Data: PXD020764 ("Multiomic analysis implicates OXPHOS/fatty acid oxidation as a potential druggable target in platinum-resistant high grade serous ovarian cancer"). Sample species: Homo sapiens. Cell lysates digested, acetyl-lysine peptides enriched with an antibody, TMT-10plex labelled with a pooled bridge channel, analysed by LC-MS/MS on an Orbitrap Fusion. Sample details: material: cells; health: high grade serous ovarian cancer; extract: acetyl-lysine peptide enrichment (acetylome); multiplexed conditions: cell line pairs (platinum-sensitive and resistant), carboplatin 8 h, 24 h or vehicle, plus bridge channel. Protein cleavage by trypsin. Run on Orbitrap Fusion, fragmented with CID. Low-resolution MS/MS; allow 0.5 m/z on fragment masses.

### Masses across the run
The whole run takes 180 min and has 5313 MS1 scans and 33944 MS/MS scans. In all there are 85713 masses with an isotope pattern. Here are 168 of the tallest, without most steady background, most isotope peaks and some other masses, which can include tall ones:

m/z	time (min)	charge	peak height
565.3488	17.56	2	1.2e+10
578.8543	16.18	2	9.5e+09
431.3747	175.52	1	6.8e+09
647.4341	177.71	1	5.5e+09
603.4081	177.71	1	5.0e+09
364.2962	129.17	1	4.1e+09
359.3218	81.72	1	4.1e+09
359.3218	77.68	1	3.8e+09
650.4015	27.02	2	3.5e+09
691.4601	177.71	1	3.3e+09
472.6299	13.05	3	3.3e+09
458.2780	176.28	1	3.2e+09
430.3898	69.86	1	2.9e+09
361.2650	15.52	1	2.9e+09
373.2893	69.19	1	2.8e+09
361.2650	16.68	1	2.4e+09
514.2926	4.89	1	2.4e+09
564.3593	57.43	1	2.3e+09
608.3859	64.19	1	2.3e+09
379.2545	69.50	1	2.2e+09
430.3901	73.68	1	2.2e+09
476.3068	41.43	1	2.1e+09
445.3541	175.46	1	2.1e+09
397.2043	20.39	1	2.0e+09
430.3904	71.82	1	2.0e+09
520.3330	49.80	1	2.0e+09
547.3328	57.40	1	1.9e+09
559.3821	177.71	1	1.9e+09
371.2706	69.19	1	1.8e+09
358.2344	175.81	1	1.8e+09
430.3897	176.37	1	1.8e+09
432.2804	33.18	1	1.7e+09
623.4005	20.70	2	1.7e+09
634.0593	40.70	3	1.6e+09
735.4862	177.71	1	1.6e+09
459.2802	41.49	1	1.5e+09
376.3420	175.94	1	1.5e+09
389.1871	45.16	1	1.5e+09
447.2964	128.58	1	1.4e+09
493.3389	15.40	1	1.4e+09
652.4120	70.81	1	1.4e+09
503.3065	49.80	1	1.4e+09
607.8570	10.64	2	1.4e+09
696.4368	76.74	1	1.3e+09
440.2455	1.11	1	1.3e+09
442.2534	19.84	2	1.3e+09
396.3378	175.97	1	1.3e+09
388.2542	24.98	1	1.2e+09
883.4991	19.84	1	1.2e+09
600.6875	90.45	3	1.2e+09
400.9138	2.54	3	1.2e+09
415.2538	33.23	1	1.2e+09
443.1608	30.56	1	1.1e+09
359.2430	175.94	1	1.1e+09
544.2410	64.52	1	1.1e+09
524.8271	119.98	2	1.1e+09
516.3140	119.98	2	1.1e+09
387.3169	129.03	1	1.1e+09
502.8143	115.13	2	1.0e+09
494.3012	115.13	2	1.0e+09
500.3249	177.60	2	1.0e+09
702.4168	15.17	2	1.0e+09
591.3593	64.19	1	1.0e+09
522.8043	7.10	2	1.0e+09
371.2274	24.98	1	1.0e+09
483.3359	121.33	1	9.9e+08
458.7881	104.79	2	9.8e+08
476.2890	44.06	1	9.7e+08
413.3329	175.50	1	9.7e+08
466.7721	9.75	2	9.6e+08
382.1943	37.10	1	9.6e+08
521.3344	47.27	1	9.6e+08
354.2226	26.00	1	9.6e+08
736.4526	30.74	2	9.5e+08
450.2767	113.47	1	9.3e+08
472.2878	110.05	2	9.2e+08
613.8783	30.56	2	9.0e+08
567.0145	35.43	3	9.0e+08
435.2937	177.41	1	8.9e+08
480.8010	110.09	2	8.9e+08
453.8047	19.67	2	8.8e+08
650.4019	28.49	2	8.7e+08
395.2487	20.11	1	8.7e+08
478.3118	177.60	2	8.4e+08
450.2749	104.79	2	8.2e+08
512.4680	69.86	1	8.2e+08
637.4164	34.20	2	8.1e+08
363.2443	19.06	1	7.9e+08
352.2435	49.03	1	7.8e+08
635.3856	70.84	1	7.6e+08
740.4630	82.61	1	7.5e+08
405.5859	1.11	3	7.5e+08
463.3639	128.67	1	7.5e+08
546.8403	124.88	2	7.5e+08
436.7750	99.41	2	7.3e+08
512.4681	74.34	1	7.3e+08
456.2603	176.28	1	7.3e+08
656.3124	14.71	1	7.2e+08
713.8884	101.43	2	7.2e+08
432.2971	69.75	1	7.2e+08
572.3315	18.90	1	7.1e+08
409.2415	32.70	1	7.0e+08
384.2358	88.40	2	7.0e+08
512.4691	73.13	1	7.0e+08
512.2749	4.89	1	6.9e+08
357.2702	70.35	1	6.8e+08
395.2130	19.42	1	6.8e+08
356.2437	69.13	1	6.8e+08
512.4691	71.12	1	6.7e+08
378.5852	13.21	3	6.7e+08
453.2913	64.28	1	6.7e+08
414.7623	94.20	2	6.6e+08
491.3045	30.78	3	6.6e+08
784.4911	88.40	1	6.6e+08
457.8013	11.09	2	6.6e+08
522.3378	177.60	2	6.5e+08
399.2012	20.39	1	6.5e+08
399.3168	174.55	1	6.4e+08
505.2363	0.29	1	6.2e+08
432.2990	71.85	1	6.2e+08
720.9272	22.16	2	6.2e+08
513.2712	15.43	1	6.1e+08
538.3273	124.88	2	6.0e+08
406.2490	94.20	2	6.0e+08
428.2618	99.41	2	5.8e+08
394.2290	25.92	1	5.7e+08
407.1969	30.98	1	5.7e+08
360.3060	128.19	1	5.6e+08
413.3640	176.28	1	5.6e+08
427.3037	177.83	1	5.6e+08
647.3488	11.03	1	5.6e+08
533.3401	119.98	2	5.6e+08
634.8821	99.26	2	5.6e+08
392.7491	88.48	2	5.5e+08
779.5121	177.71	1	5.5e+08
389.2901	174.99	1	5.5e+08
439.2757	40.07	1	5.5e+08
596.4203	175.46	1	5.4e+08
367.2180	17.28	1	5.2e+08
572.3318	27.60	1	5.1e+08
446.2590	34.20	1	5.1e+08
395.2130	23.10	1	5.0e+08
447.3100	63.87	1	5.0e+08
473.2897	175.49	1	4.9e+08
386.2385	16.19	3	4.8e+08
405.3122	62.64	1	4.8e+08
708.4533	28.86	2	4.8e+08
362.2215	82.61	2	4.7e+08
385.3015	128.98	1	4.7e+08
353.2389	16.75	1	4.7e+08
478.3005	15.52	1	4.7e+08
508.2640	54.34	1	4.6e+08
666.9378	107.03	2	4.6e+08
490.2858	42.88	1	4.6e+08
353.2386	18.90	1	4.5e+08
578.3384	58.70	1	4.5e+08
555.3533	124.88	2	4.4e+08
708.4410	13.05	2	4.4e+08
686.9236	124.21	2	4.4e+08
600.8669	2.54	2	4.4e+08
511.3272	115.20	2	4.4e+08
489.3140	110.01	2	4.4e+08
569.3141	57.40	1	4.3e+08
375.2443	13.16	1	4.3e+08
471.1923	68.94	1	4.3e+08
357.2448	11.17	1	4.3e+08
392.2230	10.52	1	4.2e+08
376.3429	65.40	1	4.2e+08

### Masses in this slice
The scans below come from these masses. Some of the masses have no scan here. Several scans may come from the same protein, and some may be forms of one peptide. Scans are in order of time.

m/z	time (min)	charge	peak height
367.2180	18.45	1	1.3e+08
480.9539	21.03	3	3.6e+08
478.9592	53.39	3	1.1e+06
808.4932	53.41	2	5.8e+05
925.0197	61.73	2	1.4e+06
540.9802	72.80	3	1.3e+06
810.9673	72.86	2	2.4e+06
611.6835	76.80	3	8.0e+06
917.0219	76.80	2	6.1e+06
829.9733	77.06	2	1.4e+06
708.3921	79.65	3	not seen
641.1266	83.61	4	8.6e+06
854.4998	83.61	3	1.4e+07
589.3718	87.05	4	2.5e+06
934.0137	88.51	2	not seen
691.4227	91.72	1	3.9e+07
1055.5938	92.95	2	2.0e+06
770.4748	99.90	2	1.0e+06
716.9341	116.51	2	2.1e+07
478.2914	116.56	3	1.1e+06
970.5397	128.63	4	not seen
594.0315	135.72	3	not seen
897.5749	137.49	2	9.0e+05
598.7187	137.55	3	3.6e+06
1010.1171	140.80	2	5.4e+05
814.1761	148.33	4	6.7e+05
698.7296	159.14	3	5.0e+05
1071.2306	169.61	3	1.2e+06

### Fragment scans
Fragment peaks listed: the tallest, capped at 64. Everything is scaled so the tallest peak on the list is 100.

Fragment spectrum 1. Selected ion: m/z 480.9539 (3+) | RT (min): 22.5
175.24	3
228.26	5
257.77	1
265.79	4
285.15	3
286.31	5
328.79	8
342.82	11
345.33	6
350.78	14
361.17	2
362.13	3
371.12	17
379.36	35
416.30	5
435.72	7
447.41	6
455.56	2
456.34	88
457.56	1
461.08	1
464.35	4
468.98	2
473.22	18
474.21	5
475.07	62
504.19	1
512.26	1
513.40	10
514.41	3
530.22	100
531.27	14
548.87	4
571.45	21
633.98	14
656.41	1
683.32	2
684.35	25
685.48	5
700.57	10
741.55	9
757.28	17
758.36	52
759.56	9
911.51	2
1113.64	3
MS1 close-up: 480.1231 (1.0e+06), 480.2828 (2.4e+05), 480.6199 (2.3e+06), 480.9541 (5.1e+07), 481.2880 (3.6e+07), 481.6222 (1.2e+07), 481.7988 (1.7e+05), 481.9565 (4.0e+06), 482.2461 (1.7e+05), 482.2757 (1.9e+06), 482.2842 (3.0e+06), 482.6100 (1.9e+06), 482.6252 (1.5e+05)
Shortlist:
#1 [TMT6plex]-DSGRLK[Acetyl]PALGR	moderate, 75%
#2 none of these	very weak, 25%
What each peak is: 175.24 (y1), 371.12 (b5-H2O^2+ or b5-NH3^2+), 416.30 (y4), 475.07 (prec-H2O^3+), 513.40 (y5), 514.41 (y5 iso1), 633.98 (b10^2+), 758.36 (b5), 911.51 (b6-NH3)

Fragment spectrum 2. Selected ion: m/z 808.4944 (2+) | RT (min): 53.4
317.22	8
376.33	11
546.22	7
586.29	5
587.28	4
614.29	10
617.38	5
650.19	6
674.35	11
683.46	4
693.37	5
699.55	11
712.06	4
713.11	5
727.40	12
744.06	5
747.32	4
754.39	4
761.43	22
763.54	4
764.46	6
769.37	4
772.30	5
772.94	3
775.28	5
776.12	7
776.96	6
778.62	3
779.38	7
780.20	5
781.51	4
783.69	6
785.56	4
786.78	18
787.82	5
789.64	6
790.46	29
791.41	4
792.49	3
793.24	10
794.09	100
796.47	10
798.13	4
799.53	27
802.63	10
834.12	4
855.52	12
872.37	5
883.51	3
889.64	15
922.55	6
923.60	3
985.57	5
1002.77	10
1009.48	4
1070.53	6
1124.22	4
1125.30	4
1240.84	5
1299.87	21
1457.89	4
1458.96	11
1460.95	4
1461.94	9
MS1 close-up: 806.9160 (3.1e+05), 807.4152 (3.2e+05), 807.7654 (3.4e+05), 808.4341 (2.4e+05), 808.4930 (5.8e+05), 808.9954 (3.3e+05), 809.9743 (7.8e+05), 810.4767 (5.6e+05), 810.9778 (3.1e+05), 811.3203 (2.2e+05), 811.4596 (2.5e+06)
Shortlist:
#1 [TMT6plex]-SPSLLQSGAK[Acetyl]K[TMT6plex]	very strong, 99%
What each peak is: 317.22 (b1), 376.33 (y1), 546.22 (y2), 586.29 (a4), 614.29 (b4), 617.38 (y3), 674.35 (y4), 699.55 (a5), 727.40 (b5), 761.43 (y5), 799.53 (prec-H2O^2+), 855.52 (b6), 889.64 (y6), 985.57 (y7-NH3), 1002.77 (y7), 1070.53 (b9), 1240.84 (b10), 1299.87 (y10)

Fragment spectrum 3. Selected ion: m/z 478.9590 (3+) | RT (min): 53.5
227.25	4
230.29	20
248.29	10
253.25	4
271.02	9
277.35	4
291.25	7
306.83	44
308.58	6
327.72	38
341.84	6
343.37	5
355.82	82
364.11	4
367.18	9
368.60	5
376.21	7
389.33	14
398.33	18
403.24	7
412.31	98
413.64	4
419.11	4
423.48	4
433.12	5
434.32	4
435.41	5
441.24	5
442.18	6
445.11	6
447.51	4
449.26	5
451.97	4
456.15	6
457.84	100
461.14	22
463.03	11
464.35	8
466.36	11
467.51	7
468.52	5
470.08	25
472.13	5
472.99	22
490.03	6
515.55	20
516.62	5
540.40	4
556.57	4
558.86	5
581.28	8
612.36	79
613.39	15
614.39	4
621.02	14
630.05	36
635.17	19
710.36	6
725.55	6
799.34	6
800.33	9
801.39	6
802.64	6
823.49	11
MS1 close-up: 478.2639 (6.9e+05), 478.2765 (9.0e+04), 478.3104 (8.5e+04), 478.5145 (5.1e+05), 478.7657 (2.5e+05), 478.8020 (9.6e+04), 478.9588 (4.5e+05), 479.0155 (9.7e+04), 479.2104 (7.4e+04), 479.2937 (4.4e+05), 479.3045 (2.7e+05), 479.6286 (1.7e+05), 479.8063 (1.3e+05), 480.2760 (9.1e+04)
Shortlist:
#1 [TMT6plex]-LTHELPGIK[Acetyl]R	very strong, 99%
What each peak is: 306.83 (y5^2+), 343.37 (b1), 355.82 (b4^2+), 412.31 (b5^2+), 461.14 (b6^2+), 472.99 (prec-H2O^3+), 515.55 (y4), 516.62 (y4 iso1), 581.28 (b3), 612.36 (y5), 613.39 (y5 iso1), 710.36 (b4), 725.55 (y6), 823.49 (b5)

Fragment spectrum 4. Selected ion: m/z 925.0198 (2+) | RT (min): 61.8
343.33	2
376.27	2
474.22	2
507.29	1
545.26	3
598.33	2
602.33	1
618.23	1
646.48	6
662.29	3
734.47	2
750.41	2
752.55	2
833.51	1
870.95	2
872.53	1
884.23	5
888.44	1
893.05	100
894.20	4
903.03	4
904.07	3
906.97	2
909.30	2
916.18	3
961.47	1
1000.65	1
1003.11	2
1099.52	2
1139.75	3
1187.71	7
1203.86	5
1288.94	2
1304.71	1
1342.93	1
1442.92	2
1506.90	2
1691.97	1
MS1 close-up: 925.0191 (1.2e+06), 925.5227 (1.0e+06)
Shortlist:
#1 [TMT6plex]-IMATPEQVGK[Acetyl]M[Oxidation]K[TMT6plex]	moderate, 80%
#2 none of these	very weak, 20%
What each peak is: 343.33 (b1), 376.27 (y1), 545.26 (b3), 646.48 (b4), 872.53 (b6), 916.18 (prec-H2O^2+), 1000.65 (b7), 1139.75 (b9-NH3), 1203.86 (y8), 1506.90 (y11)

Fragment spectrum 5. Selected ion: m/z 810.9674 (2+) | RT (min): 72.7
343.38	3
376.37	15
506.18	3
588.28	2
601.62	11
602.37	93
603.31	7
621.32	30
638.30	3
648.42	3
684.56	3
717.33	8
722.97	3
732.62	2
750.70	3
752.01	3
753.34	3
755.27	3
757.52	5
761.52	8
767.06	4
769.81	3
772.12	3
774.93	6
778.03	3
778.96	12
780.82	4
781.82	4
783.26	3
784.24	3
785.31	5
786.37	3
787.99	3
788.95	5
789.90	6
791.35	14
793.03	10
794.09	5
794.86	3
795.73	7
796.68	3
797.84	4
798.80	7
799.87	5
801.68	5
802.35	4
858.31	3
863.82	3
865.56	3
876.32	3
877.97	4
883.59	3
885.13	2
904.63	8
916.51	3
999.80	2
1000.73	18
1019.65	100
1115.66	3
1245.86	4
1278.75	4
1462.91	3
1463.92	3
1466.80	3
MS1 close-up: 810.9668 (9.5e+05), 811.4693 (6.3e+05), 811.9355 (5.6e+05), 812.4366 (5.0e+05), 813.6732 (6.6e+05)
Shortlist:
#1 [TMT6plex]-LYDK[Acetyl]IDPEK[TMT6plex]	very strong, 99%
What each peak is: 343.38 (b1), 376.37 (y1), 602.37 (y3), 621.32 (b3), 717.33 (y4), 791.35 (b4), 904.63 (b5), 1000.73 (y6), 1019.65 (b6), 1115.66 (y7), 1245.86 (b8), 1278.75 (y8)

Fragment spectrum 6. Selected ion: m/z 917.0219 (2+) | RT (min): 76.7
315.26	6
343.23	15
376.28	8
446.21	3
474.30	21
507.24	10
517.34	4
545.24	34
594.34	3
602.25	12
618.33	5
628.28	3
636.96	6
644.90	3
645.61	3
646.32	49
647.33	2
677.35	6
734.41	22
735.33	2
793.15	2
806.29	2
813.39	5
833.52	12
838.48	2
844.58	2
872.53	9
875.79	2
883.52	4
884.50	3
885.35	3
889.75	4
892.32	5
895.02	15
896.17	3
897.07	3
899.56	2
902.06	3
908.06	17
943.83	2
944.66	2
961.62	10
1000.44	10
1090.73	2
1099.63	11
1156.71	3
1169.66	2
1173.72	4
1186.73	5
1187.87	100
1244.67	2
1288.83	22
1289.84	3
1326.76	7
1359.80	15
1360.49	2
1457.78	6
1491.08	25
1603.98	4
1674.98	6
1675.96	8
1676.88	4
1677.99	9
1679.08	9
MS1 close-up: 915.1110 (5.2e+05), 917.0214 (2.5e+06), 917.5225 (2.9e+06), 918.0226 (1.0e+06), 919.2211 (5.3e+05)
Shortlist:
#1 [TMT6plex]-IMATPEQVGK[Acetyl]MK[TMT6plex]	very strong, 99%
What each peak is: 315.26 (a1), 343.23 (b1), 376.28 (y1), 446.21 (a2), 474.30 (b2), 507.24 (y2), 517.34 (a3), 545.24 (b3), 594.34 (y8^2+), 618.33 (a4), 628.28 (b4-H2O), 644.90 (y9^2+), 646.32 (b4), 647.33 (b4 iso1), 677.35 (y3), 734.41 (y4), 735.33 (y4 iso1), 833.52 (y5), 872.53 (b6), 908.06 (prec-H2O^2+), 944.66 (y6-NH3), 961.62 (y6), 1000.44 (b7), 1090.73 (y7), 1099.63 (b8), 1156.71 (b9), 1169.66 (y8-H2O), 1187.87 (y8), 1288.83 (y9), 1289.84 (y9 iso1), 1326.76 (b10), 1359.80 (y10), 1457.78 (b11)

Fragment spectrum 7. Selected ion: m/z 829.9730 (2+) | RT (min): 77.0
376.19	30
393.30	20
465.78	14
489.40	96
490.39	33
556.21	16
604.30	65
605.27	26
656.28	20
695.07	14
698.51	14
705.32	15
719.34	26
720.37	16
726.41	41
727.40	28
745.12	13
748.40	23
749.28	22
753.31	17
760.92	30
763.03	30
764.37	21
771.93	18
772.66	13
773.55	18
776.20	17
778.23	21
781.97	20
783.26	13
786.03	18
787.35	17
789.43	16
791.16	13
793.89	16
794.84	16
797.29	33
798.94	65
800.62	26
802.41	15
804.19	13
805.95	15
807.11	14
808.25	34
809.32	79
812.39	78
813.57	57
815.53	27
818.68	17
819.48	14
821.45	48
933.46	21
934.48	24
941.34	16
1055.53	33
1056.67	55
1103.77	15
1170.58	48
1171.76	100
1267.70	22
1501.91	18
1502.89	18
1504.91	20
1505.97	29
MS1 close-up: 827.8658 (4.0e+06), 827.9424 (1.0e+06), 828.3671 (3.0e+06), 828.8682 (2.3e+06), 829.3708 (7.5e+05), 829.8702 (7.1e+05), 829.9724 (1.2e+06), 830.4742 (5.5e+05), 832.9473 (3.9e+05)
Shortlist:
#1 [TMT6plex]-YYK[Acetyl]TIDDLK[TMT6plex]	very strong, 99%
What each peak is: 376.19 (y1), 393.30 (b1), 489.40 (y2), 490.39 (y2 iso1), 556.21 (b2), 604.30 (y3), 605.27 (y3 iso1), 698.51 (a3), 719.34 (y4), 726.41 (b3), 809.32 (b4-H2O), 933.46 (y6), 1055.53 (b6), 1103.77 (y7), 1170.58 (b7)

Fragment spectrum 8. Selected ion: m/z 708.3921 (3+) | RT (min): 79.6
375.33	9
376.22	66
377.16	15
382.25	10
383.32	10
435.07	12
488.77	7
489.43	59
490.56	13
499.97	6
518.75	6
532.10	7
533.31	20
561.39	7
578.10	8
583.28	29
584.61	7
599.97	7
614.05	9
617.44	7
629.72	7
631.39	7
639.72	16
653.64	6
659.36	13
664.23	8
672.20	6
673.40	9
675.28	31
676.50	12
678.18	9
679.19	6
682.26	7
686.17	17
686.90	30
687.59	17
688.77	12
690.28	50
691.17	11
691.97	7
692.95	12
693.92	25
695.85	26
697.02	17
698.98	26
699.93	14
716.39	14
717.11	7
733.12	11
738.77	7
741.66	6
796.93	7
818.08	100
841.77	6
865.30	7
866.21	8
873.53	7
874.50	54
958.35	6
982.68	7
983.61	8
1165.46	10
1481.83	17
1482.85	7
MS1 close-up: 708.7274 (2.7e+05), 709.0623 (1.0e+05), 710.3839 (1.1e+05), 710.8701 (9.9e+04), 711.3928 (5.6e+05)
Shortlist:
#1 [TMT6plex]-ALEESNYELEGK[Acetyl]IK[TMT6plex]	very strong, 99%
What each peak is: 376.22 (y1), 377.16 (y1 iso1), 489.43 (y2), 490.56 (y2 iso1), 518.75 (b7^2+), 583.28 (b8^2+), 639.72 (b9^2+), 659.36 (y3), 672.20 (b4), 716.39 (y4), 733.12 (b11^2+), 818.08 (b12^2+), 873.53 (b6), 874.50 (b13^2+), 958.35 (y6), 1165.46 (b8)

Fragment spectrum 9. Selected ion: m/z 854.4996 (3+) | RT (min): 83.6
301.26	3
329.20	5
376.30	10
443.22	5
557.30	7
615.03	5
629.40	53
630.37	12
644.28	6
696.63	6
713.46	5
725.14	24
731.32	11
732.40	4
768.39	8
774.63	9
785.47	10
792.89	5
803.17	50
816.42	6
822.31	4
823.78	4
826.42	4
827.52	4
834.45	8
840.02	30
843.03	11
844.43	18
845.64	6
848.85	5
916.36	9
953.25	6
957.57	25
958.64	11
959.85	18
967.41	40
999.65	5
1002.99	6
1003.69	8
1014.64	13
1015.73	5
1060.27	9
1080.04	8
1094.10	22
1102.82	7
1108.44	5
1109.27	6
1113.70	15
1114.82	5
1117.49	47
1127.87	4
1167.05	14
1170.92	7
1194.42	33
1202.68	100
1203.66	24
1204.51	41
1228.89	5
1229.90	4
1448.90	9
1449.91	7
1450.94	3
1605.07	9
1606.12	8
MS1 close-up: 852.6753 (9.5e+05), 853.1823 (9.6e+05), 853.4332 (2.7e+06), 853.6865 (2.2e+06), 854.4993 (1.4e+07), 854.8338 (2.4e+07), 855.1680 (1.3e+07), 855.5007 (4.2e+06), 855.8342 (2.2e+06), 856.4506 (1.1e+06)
Shortlist:
#1 [TMT6plex]-VNNSSLIGVGYTQTLRPGVK[TMT6plex]	very strong, 99%
What each peak is: 301.26 (a1), 329.20 (b1), 376.30 (y1), 443.22 (b2), 557.30 (b3), 615.03 (y9^2+), 629.40 (y4), 630.37 (y4 iso1), 644.28 (b4), 696.63 (y10^2+), 713.46 (b5-H2O), 725.14 (y11^2+), 731.32 (b5), 732.40 (b5 iso1), 774.63 (y12^2+), 785.47 (y5), 803.17 (y13^2+), 826.42 (b6-H2O), 827.52 (b6-NH3), 844.43 (b6), 916.36 (y15^2+), 957.57 (b7), 958.64 (b7 iso1), 959.85 (y16^2+), 967.41 (b16^2+), 999.65 (y7), 1002.99 (y17^2+), 1014.64 (b8), 1060.27 (y18^2+), 1094.10 (b19^2+), 1113.70 (b9), 1114.82 (b9 iso1), 1117.49 (y19^2+), 1127.87 (y8), 1228.89 (y9), 1229.90 (y9 iso1), 1448.90 (y11), 1449.91 (y11 iso1), 1605.07 (y13), 1606.12 (y13 iso1)

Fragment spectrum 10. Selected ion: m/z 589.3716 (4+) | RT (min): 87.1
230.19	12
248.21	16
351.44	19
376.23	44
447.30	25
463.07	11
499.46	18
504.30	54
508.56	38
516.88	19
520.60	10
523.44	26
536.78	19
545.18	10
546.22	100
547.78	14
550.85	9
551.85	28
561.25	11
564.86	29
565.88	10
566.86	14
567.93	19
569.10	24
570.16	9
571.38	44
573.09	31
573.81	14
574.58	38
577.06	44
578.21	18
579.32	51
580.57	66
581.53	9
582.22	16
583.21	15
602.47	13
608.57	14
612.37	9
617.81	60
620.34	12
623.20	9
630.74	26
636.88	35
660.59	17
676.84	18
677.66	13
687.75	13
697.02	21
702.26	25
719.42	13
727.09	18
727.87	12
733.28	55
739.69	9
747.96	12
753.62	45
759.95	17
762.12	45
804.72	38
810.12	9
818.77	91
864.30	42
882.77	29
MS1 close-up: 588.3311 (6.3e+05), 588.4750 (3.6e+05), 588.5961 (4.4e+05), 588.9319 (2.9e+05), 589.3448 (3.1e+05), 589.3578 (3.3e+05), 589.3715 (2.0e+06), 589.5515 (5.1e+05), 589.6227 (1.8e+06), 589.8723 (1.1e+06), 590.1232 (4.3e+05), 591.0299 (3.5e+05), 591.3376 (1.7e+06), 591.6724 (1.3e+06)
Shortlist:
#1 [TMT6plex]-ARLSLVIRSPSLLQSGAK[TMT6plex]	strong, 85%
#2 none of these	very weak, 15%
What each peak is: 376.23 (y1), 447.30 (y2), 504.30 (y3), 508.56 (b12^3+), 546.22 (b13^3+), 617.81 (b15^3+), 636.88 (b16^3+), 719.42 (y5), 762.12 (b12^2+), 818.77 (b13^2+), 882.77 (b14^2+)

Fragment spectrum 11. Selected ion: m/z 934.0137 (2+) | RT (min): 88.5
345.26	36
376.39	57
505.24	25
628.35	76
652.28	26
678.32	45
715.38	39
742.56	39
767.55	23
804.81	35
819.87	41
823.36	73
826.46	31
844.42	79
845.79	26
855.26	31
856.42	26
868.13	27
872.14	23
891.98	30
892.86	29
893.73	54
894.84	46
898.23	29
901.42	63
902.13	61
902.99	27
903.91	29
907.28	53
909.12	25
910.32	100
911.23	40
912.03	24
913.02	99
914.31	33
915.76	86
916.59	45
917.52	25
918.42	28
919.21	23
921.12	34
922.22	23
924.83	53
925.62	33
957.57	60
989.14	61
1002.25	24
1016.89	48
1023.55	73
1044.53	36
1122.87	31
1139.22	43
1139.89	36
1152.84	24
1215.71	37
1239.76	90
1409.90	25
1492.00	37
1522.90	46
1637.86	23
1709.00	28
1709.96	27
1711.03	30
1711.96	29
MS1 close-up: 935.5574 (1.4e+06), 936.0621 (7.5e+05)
Shortlist:
#1 [TMT6plex]-DLK[Acetyl]SELSGNFEK[TMT6plex]	very strong, 99%
What each peak is: 345.26 (b1), 376.39 (y1), 505.24 (y2), 628.35 (b3), 652.28 (y3), 715.38 (b4), 823.36 (y5), 826.46 (b5-H2O), 844.42 (b5), 910.32 (y6), 911.23 (y6 iso1), 924.83 (prec-H2O^2+), 957.57 (b6), 1023.55 (y7), 1044.53 (b7), 1152.84 (y8), 1215.71 (b9), 1239.76 (y9), 1409.90 (y10), 1522.90 (y11)

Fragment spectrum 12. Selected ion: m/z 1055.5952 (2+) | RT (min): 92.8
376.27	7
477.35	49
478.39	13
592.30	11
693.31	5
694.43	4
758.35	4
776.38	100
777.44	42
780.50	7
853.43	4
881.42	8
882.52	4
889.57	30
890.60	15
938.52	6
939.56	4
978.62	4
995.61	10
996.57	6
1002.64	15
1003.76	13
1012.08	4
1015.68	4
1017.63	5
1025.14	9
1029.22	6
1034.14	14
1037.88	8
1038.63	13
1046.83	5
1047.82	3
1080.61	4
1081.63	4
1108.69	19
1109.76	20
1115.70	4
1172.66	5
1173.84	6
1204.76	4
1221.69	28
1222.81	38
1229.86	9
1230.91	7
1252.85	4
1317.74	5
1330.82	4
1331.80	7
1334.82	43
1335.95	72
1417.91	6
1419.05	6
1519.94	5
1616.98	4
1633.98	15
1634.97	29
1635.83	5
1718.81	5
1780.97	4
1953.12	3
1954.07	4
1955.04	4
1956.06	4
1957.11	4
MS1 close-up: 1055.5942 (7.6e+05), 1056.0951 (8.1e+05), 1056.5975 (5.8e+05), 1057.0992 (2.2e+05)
Shortlist:
#1 [TMT6plex]-TFNTSTGGLLLPSDTK[TMT6plex]	very strong, 99%
What each peak is: 376.27 (y1), 477.35 (y2), 592.30 (y3 or b3), 693.31 (b4), 758.35 (y5-H2O), 776.38 (y5), 777.44 (y5 iso1), 780.50 (b5), 853.43 (a6), 881.42 (b6), 882.52 (b6 iso1), 889.57 (y6), 890.60 (y6 iso1), 938.52 (b7), 939.56 (b7 iso1), 978.62 (b8-NH3), 995.61 (b8), 996.57 (b8 iso1), 1002.64 (y7), 1046.83 (prec-H2O^2+), 1080.61 (a9), 1108.69 (b9), 1115.70 (y8), 1172.66 (y9), 1204.76 (b10-NH3), 1221.69 (b10), 1229.86 (y10), 1230.91 (y10 iso1), 1317.74 (b11-NH3), 1330.82 (y11), 1334.82 (b11), 1417.91 (y12), 1419.05 (y12 iso1), 1616.98 (b14-NH3), 1633.98 (b14)

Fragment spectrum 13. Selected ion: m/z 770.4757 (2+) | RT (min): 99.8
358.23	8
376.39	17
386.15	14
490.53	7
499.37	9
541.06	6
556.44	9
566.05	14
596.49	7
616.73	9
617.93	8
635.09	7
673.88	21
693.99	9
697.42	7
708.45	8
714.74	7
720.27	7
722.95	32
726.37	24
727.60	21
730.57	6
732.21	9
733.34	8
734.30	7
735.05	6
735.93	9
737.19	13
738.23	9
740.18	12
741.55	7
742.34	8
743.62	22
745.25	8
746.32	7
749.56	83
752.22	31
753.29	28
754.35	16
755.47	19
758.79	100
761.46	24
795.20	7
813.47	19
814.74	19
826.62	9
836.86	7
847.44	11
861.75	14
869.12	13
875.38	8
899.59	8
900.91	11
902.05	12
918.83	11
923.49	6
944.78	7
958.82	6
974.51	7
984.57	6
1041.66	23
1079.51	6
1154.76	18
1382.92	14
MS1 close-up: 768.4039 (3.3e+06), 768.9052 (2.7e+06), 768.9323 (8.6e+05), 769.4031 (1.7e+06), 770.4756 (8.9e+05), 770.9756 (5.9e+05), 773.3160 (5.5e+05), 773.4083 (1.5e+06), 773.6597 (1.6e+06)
Shortlist:
#1 [TMT6plex]-GVLGK[Acetyl]SPLSALAR	strong, 90%
What each peak is: 358.23 (a2), 386.15 (b2), 499.37 (b3), 556.44 (b4), 708.45 (b5-H2O), 726.37 (b5), 761.46 (prec-H2O^2+), 813.47 (b6), 814.74 (y8), 984.57 (y9), 1041.66 (y10), 1154.76 (y11)

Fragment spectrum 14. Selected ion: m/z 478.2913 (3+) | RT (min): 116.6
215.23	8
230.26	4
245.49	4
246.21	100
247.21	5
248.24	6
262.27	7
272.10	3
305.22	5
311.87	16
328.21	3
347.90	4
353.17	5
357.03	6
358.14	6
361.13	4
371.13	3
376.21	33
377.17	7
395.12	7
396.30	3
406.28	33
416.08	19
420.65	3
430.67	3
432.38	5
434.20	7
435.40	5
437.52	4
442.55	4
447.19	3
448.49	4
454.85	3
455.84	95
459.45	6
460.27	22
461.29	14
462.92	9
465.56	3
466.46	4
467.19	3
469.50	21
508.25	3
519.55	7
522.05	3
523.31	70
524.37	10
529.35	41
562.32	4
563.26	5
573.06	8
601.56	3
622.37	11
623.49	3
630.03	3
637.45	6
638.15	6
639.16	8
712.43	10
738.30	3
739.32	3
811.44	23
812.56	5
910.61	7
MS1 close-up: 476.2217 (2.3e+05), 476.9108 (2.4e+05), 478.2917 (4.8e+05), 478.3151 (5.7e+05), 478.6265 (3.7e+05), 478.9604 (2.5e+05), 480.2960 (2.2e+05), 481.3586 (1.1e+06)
Shortlist:
#1 [TMT6plex]-SFTFVVFK[TMT6plex]	strong, 95%
What each peak is: 311.87 (y3^2+), 376.21 (y1), 377.17 (y1 iso1), 406.28 (b5^2+), 455.84 (b6^2+), 523.31 (y2), 524.37 (y2 iso1), 529.35 (b7^2+), 622.37 (y3), 623.49 (y3 iso1), 712.43 (b4), 811.44 (b5), 812.56 (b5 iso1), 910.61 (b6)

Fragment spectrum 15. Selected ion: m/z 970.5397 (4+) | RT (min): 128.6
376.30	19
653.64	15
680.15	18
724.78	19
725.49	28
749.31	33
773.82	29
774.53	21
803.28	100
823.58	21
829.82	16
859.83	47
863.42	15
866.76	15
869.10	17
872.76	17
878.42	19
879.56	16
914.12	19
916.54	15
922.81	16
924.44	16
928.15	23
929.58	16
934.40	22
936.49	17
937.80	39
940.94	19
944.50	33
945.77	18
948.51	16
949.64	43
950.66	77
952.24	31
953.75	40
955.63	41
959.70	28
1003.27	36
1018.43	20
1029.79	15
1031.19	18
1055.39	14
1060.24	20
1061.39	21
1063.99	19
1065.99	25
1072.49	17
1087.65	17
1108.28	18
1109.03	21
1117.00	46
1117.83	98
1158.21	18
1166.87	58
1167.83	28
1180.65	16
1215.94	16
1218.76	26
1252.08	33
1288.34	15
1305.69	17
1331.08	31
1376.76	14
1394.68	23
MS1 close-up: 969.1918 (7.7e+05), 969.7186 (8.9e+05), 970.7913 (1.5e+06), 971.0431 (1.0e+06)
Shortlist:
#1 [TMT6plex]-YQLDPTASISAK[Acetyl]VNN[Deamidated]SSLIGVGYTQTLRPGVK[TMT6plex]	very weak, 35%
#2 [TMT6plex]-YQLDPTASISAK[Acetyl]VNNSSLIGVGYTQTLRPGVK[TMT6plex] via the M+1 peak	very weak, 25%
#3 [TMT6plex]-YQLDPTASISAK[Acetyl]VN[Deamidated]NSSLIGVGYTQTLRPGVK[TMT6plex]	very weak, 25%
#4 none of these	very weak, 15%
What each peak is for the first candidate: 376.30 (y1), 749.31 (b4), 803.28 (y13^2+), 823.58 (b13^2+), 859.83 (y14^2+), 937.80 (b15^2+), 959.70 (y16^2+), 1003.27 (y17^2+), 1018.43 (b7), 1087.65 (b8-H2O), 1117.83 (y19^2+), 1166.87 (b20^2+), 1218.76 (b9), 1252.08 (y21^2+), 1305.69 (b10), 1331.08 (y23^2+), 1376.76 (b11 or b24^2+)

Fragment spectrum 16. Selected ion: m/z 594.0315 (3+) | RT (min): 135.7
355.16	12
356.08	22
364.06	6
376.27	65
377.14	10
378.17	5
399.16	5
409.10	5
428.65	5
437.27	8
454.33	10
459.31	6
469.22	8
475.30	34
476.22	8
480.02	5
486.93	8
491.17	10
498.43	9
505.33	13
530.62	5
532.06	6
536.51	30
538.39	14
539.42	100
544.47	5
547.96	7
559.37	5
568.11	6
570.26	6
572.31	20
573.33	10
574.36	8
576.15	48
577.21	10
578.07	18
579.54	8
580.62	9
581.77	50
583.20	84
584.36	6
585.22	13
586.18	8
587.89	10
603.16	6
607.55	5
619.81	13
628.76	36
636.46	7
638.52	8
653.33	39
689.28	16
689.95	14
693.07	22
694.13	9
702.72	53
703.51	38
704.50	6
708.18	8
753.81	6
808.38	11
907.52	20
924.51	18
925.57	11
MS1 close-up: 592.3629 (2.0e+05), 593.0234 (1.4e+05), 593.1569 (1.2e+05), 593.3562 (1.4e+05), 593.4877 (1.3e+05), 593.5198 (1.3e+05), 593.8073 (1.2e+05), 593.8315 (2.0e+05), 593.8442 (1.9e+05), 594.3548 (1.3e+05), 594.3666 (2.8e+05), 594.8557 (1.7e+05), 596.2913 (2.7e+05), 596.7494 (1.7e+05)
Shortlist:
#1 [TMT6plex]-GFGFGLVK[Acetyl]LDVK[TMT6plex]	very strong, 99%
What each peak is: 376.27 (y1), 377.14 (y1 iso1), 437.27 (y5^2+), 454.33 (b7^2+), 475.30 (y2), 476.22 (y2 iso1), 486.93 (y6^2+), 539.42 (b8^2+), 572.31 (y3-H2O or y8^2+), 653.33 (b10^2+), 702.72 (b11^2+), 808.38 (b6), 907.52 (b7)

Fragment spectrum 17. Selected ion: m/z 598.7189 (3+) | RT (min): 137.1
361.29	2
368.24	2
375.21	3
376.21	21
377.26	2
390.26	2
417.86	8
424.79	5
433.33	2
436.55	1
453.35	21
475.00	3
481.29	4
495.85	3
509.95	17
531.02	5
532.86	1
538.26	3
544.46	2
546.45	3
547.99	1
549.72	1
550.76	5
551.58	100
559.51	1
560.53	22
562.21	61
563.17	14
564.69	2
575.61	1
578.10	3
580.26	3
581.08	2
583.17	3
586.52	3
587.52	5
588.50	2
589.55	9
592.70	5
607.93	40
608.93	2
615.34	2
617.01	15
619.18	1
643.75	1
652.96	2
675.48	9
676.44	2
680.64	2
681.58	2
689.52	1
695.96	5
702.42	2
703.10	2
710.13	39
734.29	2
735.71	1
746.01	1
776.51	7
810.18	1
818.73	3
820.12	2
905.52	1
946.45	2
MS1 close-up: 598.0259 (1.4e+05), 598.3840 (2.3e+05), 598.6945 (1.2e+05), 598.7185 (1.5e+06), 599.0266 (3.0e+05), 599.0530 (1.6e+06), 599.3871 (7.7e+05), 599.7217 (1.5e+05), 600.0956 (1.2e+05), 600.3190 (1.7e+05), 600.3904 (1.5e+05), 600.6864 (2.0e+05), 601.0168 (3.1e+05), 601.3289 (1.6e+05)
Shortlist:
#1 [TMT6plex]-LHQLLALTLWK[TMT6plex]	very strong, 99%
What each peak is: 361.29 (b4^2+), 376.21 (y1), 377.26 (y1 iso1), 417.86 (b5^2+), 453.35 (b6^2+), 509.95 (b7^2+), 551.58 (b8-H2O^2+), 560.53 (b8^2+), 562.21 (y2), 563.17 (y2 iso1), 580.26 (a3), 607.93 (b9-H2O^2+), 617.01 (b9^2+), 675.48 (y3), 676.44 (y3 iso1), 710.13 (b10^2+), 776.51 (y4)

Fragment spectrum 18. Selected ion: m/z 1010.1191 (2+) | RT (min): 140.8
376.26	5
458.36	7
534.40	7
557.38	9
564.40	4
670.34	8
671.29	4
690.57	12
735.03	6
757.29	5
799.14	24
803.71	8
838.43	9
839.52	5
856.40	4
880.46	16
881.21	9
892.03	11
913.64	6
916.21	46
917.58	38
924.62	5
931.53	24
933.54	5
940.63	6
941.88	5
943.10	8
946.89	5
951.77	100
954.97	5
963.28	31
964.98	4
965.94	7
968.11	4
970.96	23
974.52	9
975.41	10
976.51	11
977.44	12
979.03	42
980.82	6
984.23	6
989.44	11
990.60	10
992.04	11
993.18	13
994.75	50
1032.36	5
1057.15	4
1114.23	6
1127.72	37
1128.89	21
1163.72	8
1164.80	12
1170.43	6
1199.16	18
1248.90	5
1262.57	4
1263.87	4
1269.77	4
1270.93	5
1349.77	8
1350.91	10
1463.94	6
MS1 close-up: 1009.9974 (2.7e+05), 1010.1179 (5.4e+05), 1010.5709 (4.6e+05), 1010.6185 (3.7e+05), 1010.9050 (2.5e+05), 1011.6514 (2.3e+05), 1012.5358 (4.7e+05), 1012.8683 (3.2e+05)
Shortlist:
#1 [TMT6plex]-DIVISVGIYNLVQK[TMT6plex]	strong, 90%
What each peak is: 376.26 (y1), 458.36 (b2), 557.38 (b3), 670.34 (b4), 671.29 (b4 iso1), 757.29 (b5), 838.43 (b6-H2O), 839.52 (b6-H2O iso1), 856.40 (b6), 913.64 (b7), 976.51 (y6-NH3), 1163.72 (y8), 1349.77 (y10)

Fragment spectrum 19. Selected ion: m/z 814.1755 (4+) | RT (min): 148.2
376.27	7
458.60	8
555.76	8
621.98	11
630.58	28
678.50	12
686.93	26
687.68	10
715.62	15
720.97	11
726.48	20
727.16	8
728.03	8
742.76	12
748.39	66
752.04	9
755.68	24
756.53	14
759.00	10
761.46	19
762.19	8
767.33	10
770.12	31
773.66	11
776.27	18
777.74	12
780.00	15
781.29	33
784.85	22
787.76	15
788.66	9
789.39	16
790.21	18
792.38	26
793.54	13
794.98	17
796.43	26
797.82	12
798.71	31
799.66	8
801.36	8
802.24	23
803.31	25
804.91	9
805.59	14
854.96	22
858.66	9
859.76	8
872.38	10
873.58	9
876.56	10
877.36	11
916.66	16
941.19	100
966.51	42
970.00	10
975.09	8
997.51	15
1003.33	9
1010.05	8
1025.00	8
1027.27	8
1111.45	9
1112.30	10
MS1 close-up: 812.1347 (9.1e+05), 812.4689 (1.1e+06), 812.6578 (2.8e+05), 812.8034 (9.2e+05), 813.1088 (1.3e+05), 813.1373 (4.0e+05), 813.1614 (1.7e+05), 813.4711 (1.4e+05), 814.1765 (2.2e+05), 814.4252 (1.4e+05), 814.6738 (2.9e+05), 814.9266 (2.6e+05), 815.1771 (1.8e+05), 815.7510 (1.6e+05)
Shortlist:
#1 [TMT6plex]-ELTTEIDNNIEQISSYK[Acetyl]SEITELRR via the M+1 peak	moderate, 70%
#2 none of these	very weak, 30%
What each peak is: 787.76 (y6), 788.66 (y6 iso1), 872.38 (b13^2+), 876.56 (y14^2+), 916.66 (y7 or b6), 941.19 (y15^2+)

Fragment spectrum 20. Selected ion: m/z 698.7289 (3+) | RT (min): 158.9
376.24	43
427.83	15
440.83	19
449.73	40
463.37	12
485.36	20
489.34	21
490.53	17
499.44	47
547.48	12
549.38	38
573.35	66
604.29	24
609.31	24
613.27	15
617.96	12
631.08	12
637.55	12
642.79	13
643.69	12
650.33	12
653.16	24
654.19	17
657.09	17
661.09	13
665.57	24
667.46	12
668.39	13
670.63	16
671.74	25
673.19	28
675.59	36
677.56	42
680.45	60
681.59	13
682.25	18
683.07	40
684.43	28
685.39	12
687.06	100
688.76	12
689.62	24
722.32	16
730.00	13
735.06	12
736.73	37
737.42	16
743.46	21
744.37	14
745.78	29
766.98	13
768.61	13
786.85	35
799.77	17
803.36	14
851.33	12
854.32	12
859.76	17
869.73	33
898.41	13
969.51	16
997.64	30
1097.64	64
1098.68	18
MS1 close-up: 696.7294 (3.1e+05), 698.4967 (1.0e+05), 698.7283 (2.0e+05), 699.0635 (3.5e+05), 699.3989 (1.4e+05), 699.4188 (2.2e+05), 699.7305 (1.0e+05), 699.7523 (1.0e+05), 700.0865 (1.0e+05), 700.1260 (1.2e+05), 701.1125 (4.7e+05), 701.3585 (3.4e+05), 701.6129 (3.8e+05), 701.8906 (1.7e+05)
Shortlist:
#1 [TMT6plex]-RNSPLTVPMFLSLFSR	very strong, 99%
What each peak is: 449.73 (b6^2+), 499.44 (b7^2+), 549.38 (y9^2+), 609.31 (y5), 684.43 (b4), 685.39 (b4 iso1), 687.06 (b10^2+), 722.32 (y6), 743.46 (b11^2+), 786.85 (b12^2+), 997.64 (b7), 1097.64 (y9), 1098.68 (y9 iso1)

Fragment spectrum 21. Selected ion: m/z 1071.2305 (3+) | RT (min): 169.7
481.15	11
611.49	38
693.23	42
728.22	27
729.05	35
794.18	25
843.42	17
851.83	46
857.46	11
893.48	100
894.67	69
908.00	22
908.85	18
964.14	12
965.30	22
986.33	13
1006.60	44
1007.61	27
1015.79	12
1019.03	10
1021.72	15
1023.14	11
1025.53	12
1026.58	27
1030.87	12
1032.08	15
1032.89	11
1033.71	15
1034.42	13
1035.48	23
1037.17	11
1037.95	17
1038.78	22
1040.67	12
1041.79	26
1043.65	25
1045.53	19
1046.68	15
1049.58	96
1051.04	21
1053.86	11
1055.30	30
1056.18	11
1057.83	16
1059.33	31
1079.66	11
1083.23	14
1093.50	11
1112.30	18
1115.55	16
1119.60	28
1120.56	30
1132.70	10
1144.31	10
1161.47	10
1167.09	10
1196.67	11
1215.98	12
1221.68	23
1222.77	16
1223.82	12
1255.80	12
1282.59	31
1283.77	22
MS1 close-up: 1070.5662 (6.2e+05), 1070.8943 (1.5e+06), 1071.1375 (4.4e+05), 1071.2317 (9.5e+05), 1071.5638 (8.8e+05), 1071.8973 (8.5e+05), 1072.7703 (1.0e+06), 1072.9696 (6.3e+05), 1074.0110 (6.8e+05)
Shortlist:
#1 [TMT6plex]-GPLM[Oxidation]VNSNYYAMDLLYILPTHIQAAR via the M+2 peak	strong, 85%
#2 none of these	very weak, 15%
What each peak is: 611.49 (b9^2+), 851.83 (b13^2+), 857.46 (b6), 893.48 (y8), 894.67 (y8 iso1), 908.00 (b14^2+), 1006.60 (y9), 1007.61 (y9 iso1), 1037.17 (b16-H2O^2+), 1119.60 (y10), 1221.68 (b9), 1222.77 (b9 iso1), 1282.59 (y11)

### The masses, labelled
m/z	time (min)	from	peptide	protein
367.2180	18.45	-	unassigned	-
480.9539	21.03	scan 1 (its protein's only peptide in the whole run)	[TMT6plex]-DSGRLK[Acetyl]PALGR (uncertain)	RAD51D, if the peptide is right (rests on one peptide)
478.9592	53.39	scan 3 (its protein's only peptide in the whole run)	[TMT6plex]-LTHELPGIK[Acetyl]R	DNTTIP1 (rests on one peptide)
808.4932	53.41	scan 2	[TMT6plex]-SPSLLQSGAK[Acetyl]K[TMT6plex]	MYBBP1A
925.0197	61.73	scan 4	[TMT6plex]-IMATPEQVGK[Acetyl]M[Oxidation]K[TMT6plex] (uncertain)	XRCC6, if the peptide is right
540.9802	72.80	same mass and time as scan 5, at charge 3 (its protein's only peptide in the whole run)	[TMT6plex]-LYDK[Acetyl]IDPEK[TMT6plex]	NDUFAB1 (rests on one peptide)
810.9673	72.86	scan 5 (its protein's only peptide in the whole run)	[TMT6plex]-LYDK[Acetyl]IDPEK[TMT6plex]	NDUFAB1 (rests on one peptide)
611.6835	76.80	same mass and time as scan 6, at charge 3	[TMT6plex]-IMATPEQVGK[Acetyl]MK[TMT6plex]	XRCC6
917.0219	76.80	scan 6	[TMT6plex]-IMATPEQVGK[Acetyl]MK[TMT6plex]	XRCC6
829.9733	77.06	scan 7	[TMT6plex]-YYK[Acetyl]TIDDLK[TMT6plex]	KRT10 (or a close relative), a contaminant
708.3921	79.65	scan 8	[TMT6plex]-ALEESNYELEGK[Acetyl]IK[TMT6plex]	KRT10 (or a close relative), a contaminant
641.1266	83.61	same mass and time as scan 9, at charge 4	[TMT6plex]-VNNSSLIGVGYTQTLRPGVK[TMT6plex]	VDAC2
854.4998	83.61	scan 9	[TMT6plex]-VNNSSLIGVGYTQTLRPGVK[TMT6plex]	VDAC2
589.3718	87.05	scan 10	[TMT6plex]-ARLSLVIRSPSLLQSGAK[TMT6plex]	MYBBP1A
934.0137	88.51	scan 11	[TMT6plex]-DLK[Acetyl]SELSGNFEK[TMT6plex]	ANXA11
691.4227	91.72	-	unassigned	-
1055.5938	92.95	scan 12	[TMT6plex]-TFNTSTGGLLLPSDTK[TMT6plex]	XRCC6
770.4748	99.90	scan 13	[TMT6plex]-GVLGK[Acetyl]SPLSALAR	MYBBP1A
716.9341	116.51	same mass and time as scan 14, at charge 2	[TMT6plex]-SFTFVVFK[TMT6plex]	CPT1A
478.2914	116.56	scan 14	[TMT6plex]-SFTFVVFK[TMT6plex]	CPT1A
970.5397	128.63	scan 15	[TMT6plex]-YQLDPTASISAK[Acetyl]VNN[Deamidated]SSLIGVGYTQTLRPGVK[TMT6plex] (uncertain)	VDAC2
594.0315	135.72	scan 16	[TMT6plex]-GFGFGLVK[Acetyl]LDVK[TMT6plex]	VDAC2
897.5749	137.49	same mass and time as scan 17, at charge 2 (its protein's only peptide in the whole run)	[TMT6plex]-LHQLLALTLWK[TMT6plex]	GET4 (rests on one peptide)
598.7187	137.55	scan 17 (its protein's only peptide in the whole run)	[TMT6plex]-LHQLLALTLWK[TMT6plex]	GET4 (rests on one peptide)
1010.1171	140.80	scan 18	[TMT6plex]-DIVISVGIYNLVQK[TMT6plex]	XRCC6
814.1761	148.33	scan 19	[TMT6plex]-ELTTEIDNNIEQISSYK[Acetyl]SEITELRR via the M+1 peak (uncertain)	KRT10 (or a close relative), a contaminant, if the peptide is right
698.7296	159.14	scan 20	[TMT6plex]-RNSPLTVPMFLSLFSR	MYBBP1A
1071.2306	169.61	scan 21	[TMT6plex]-GPLM[Oxidation]VNSNYYAMDLLYILPTHIQAAR via the M+2 peak	CPT1A

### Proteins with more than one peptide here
- Scans 2, 10, 13 and 20: 4 peptides of Myb-binding protein 1A (MYBBP1A, Q9BQG0). These scans cover residues 989-1004, 1285-1297 and 1300-1318 of its 1328 residues.
- Scans 6, 12 and 18: 3 peptides of X-ray repair cross-complementing protein 6 (XRCC6, P12956). These scans cover residues 266-279, 302-317 and 452-463 of its 609 residues. Scan 4 may belong here too.
- Scans 7 and 8: 2 peptides of Keratin, type I cytoskeletal 10 (KRT10, P13645), a common contaminant. These scans cover residues 166-179 and 199-207 of its 584 residues. Scan 19 may belong here too.
- Scans 9, 15 and 16: 3 peptides of Non-selective voltage-gated ion channel VDAC2 (VDAC2, P45880). These scans cover residues 32-43 and 236-267 of its 294 residues.
- Scans 14 and 21: 2 peptides of Carnitine O-palmitoyltransferase 1, liver isoform (CPT1A, P50416). These scans cover residues 246-271 and 456-463 of its 773 residues.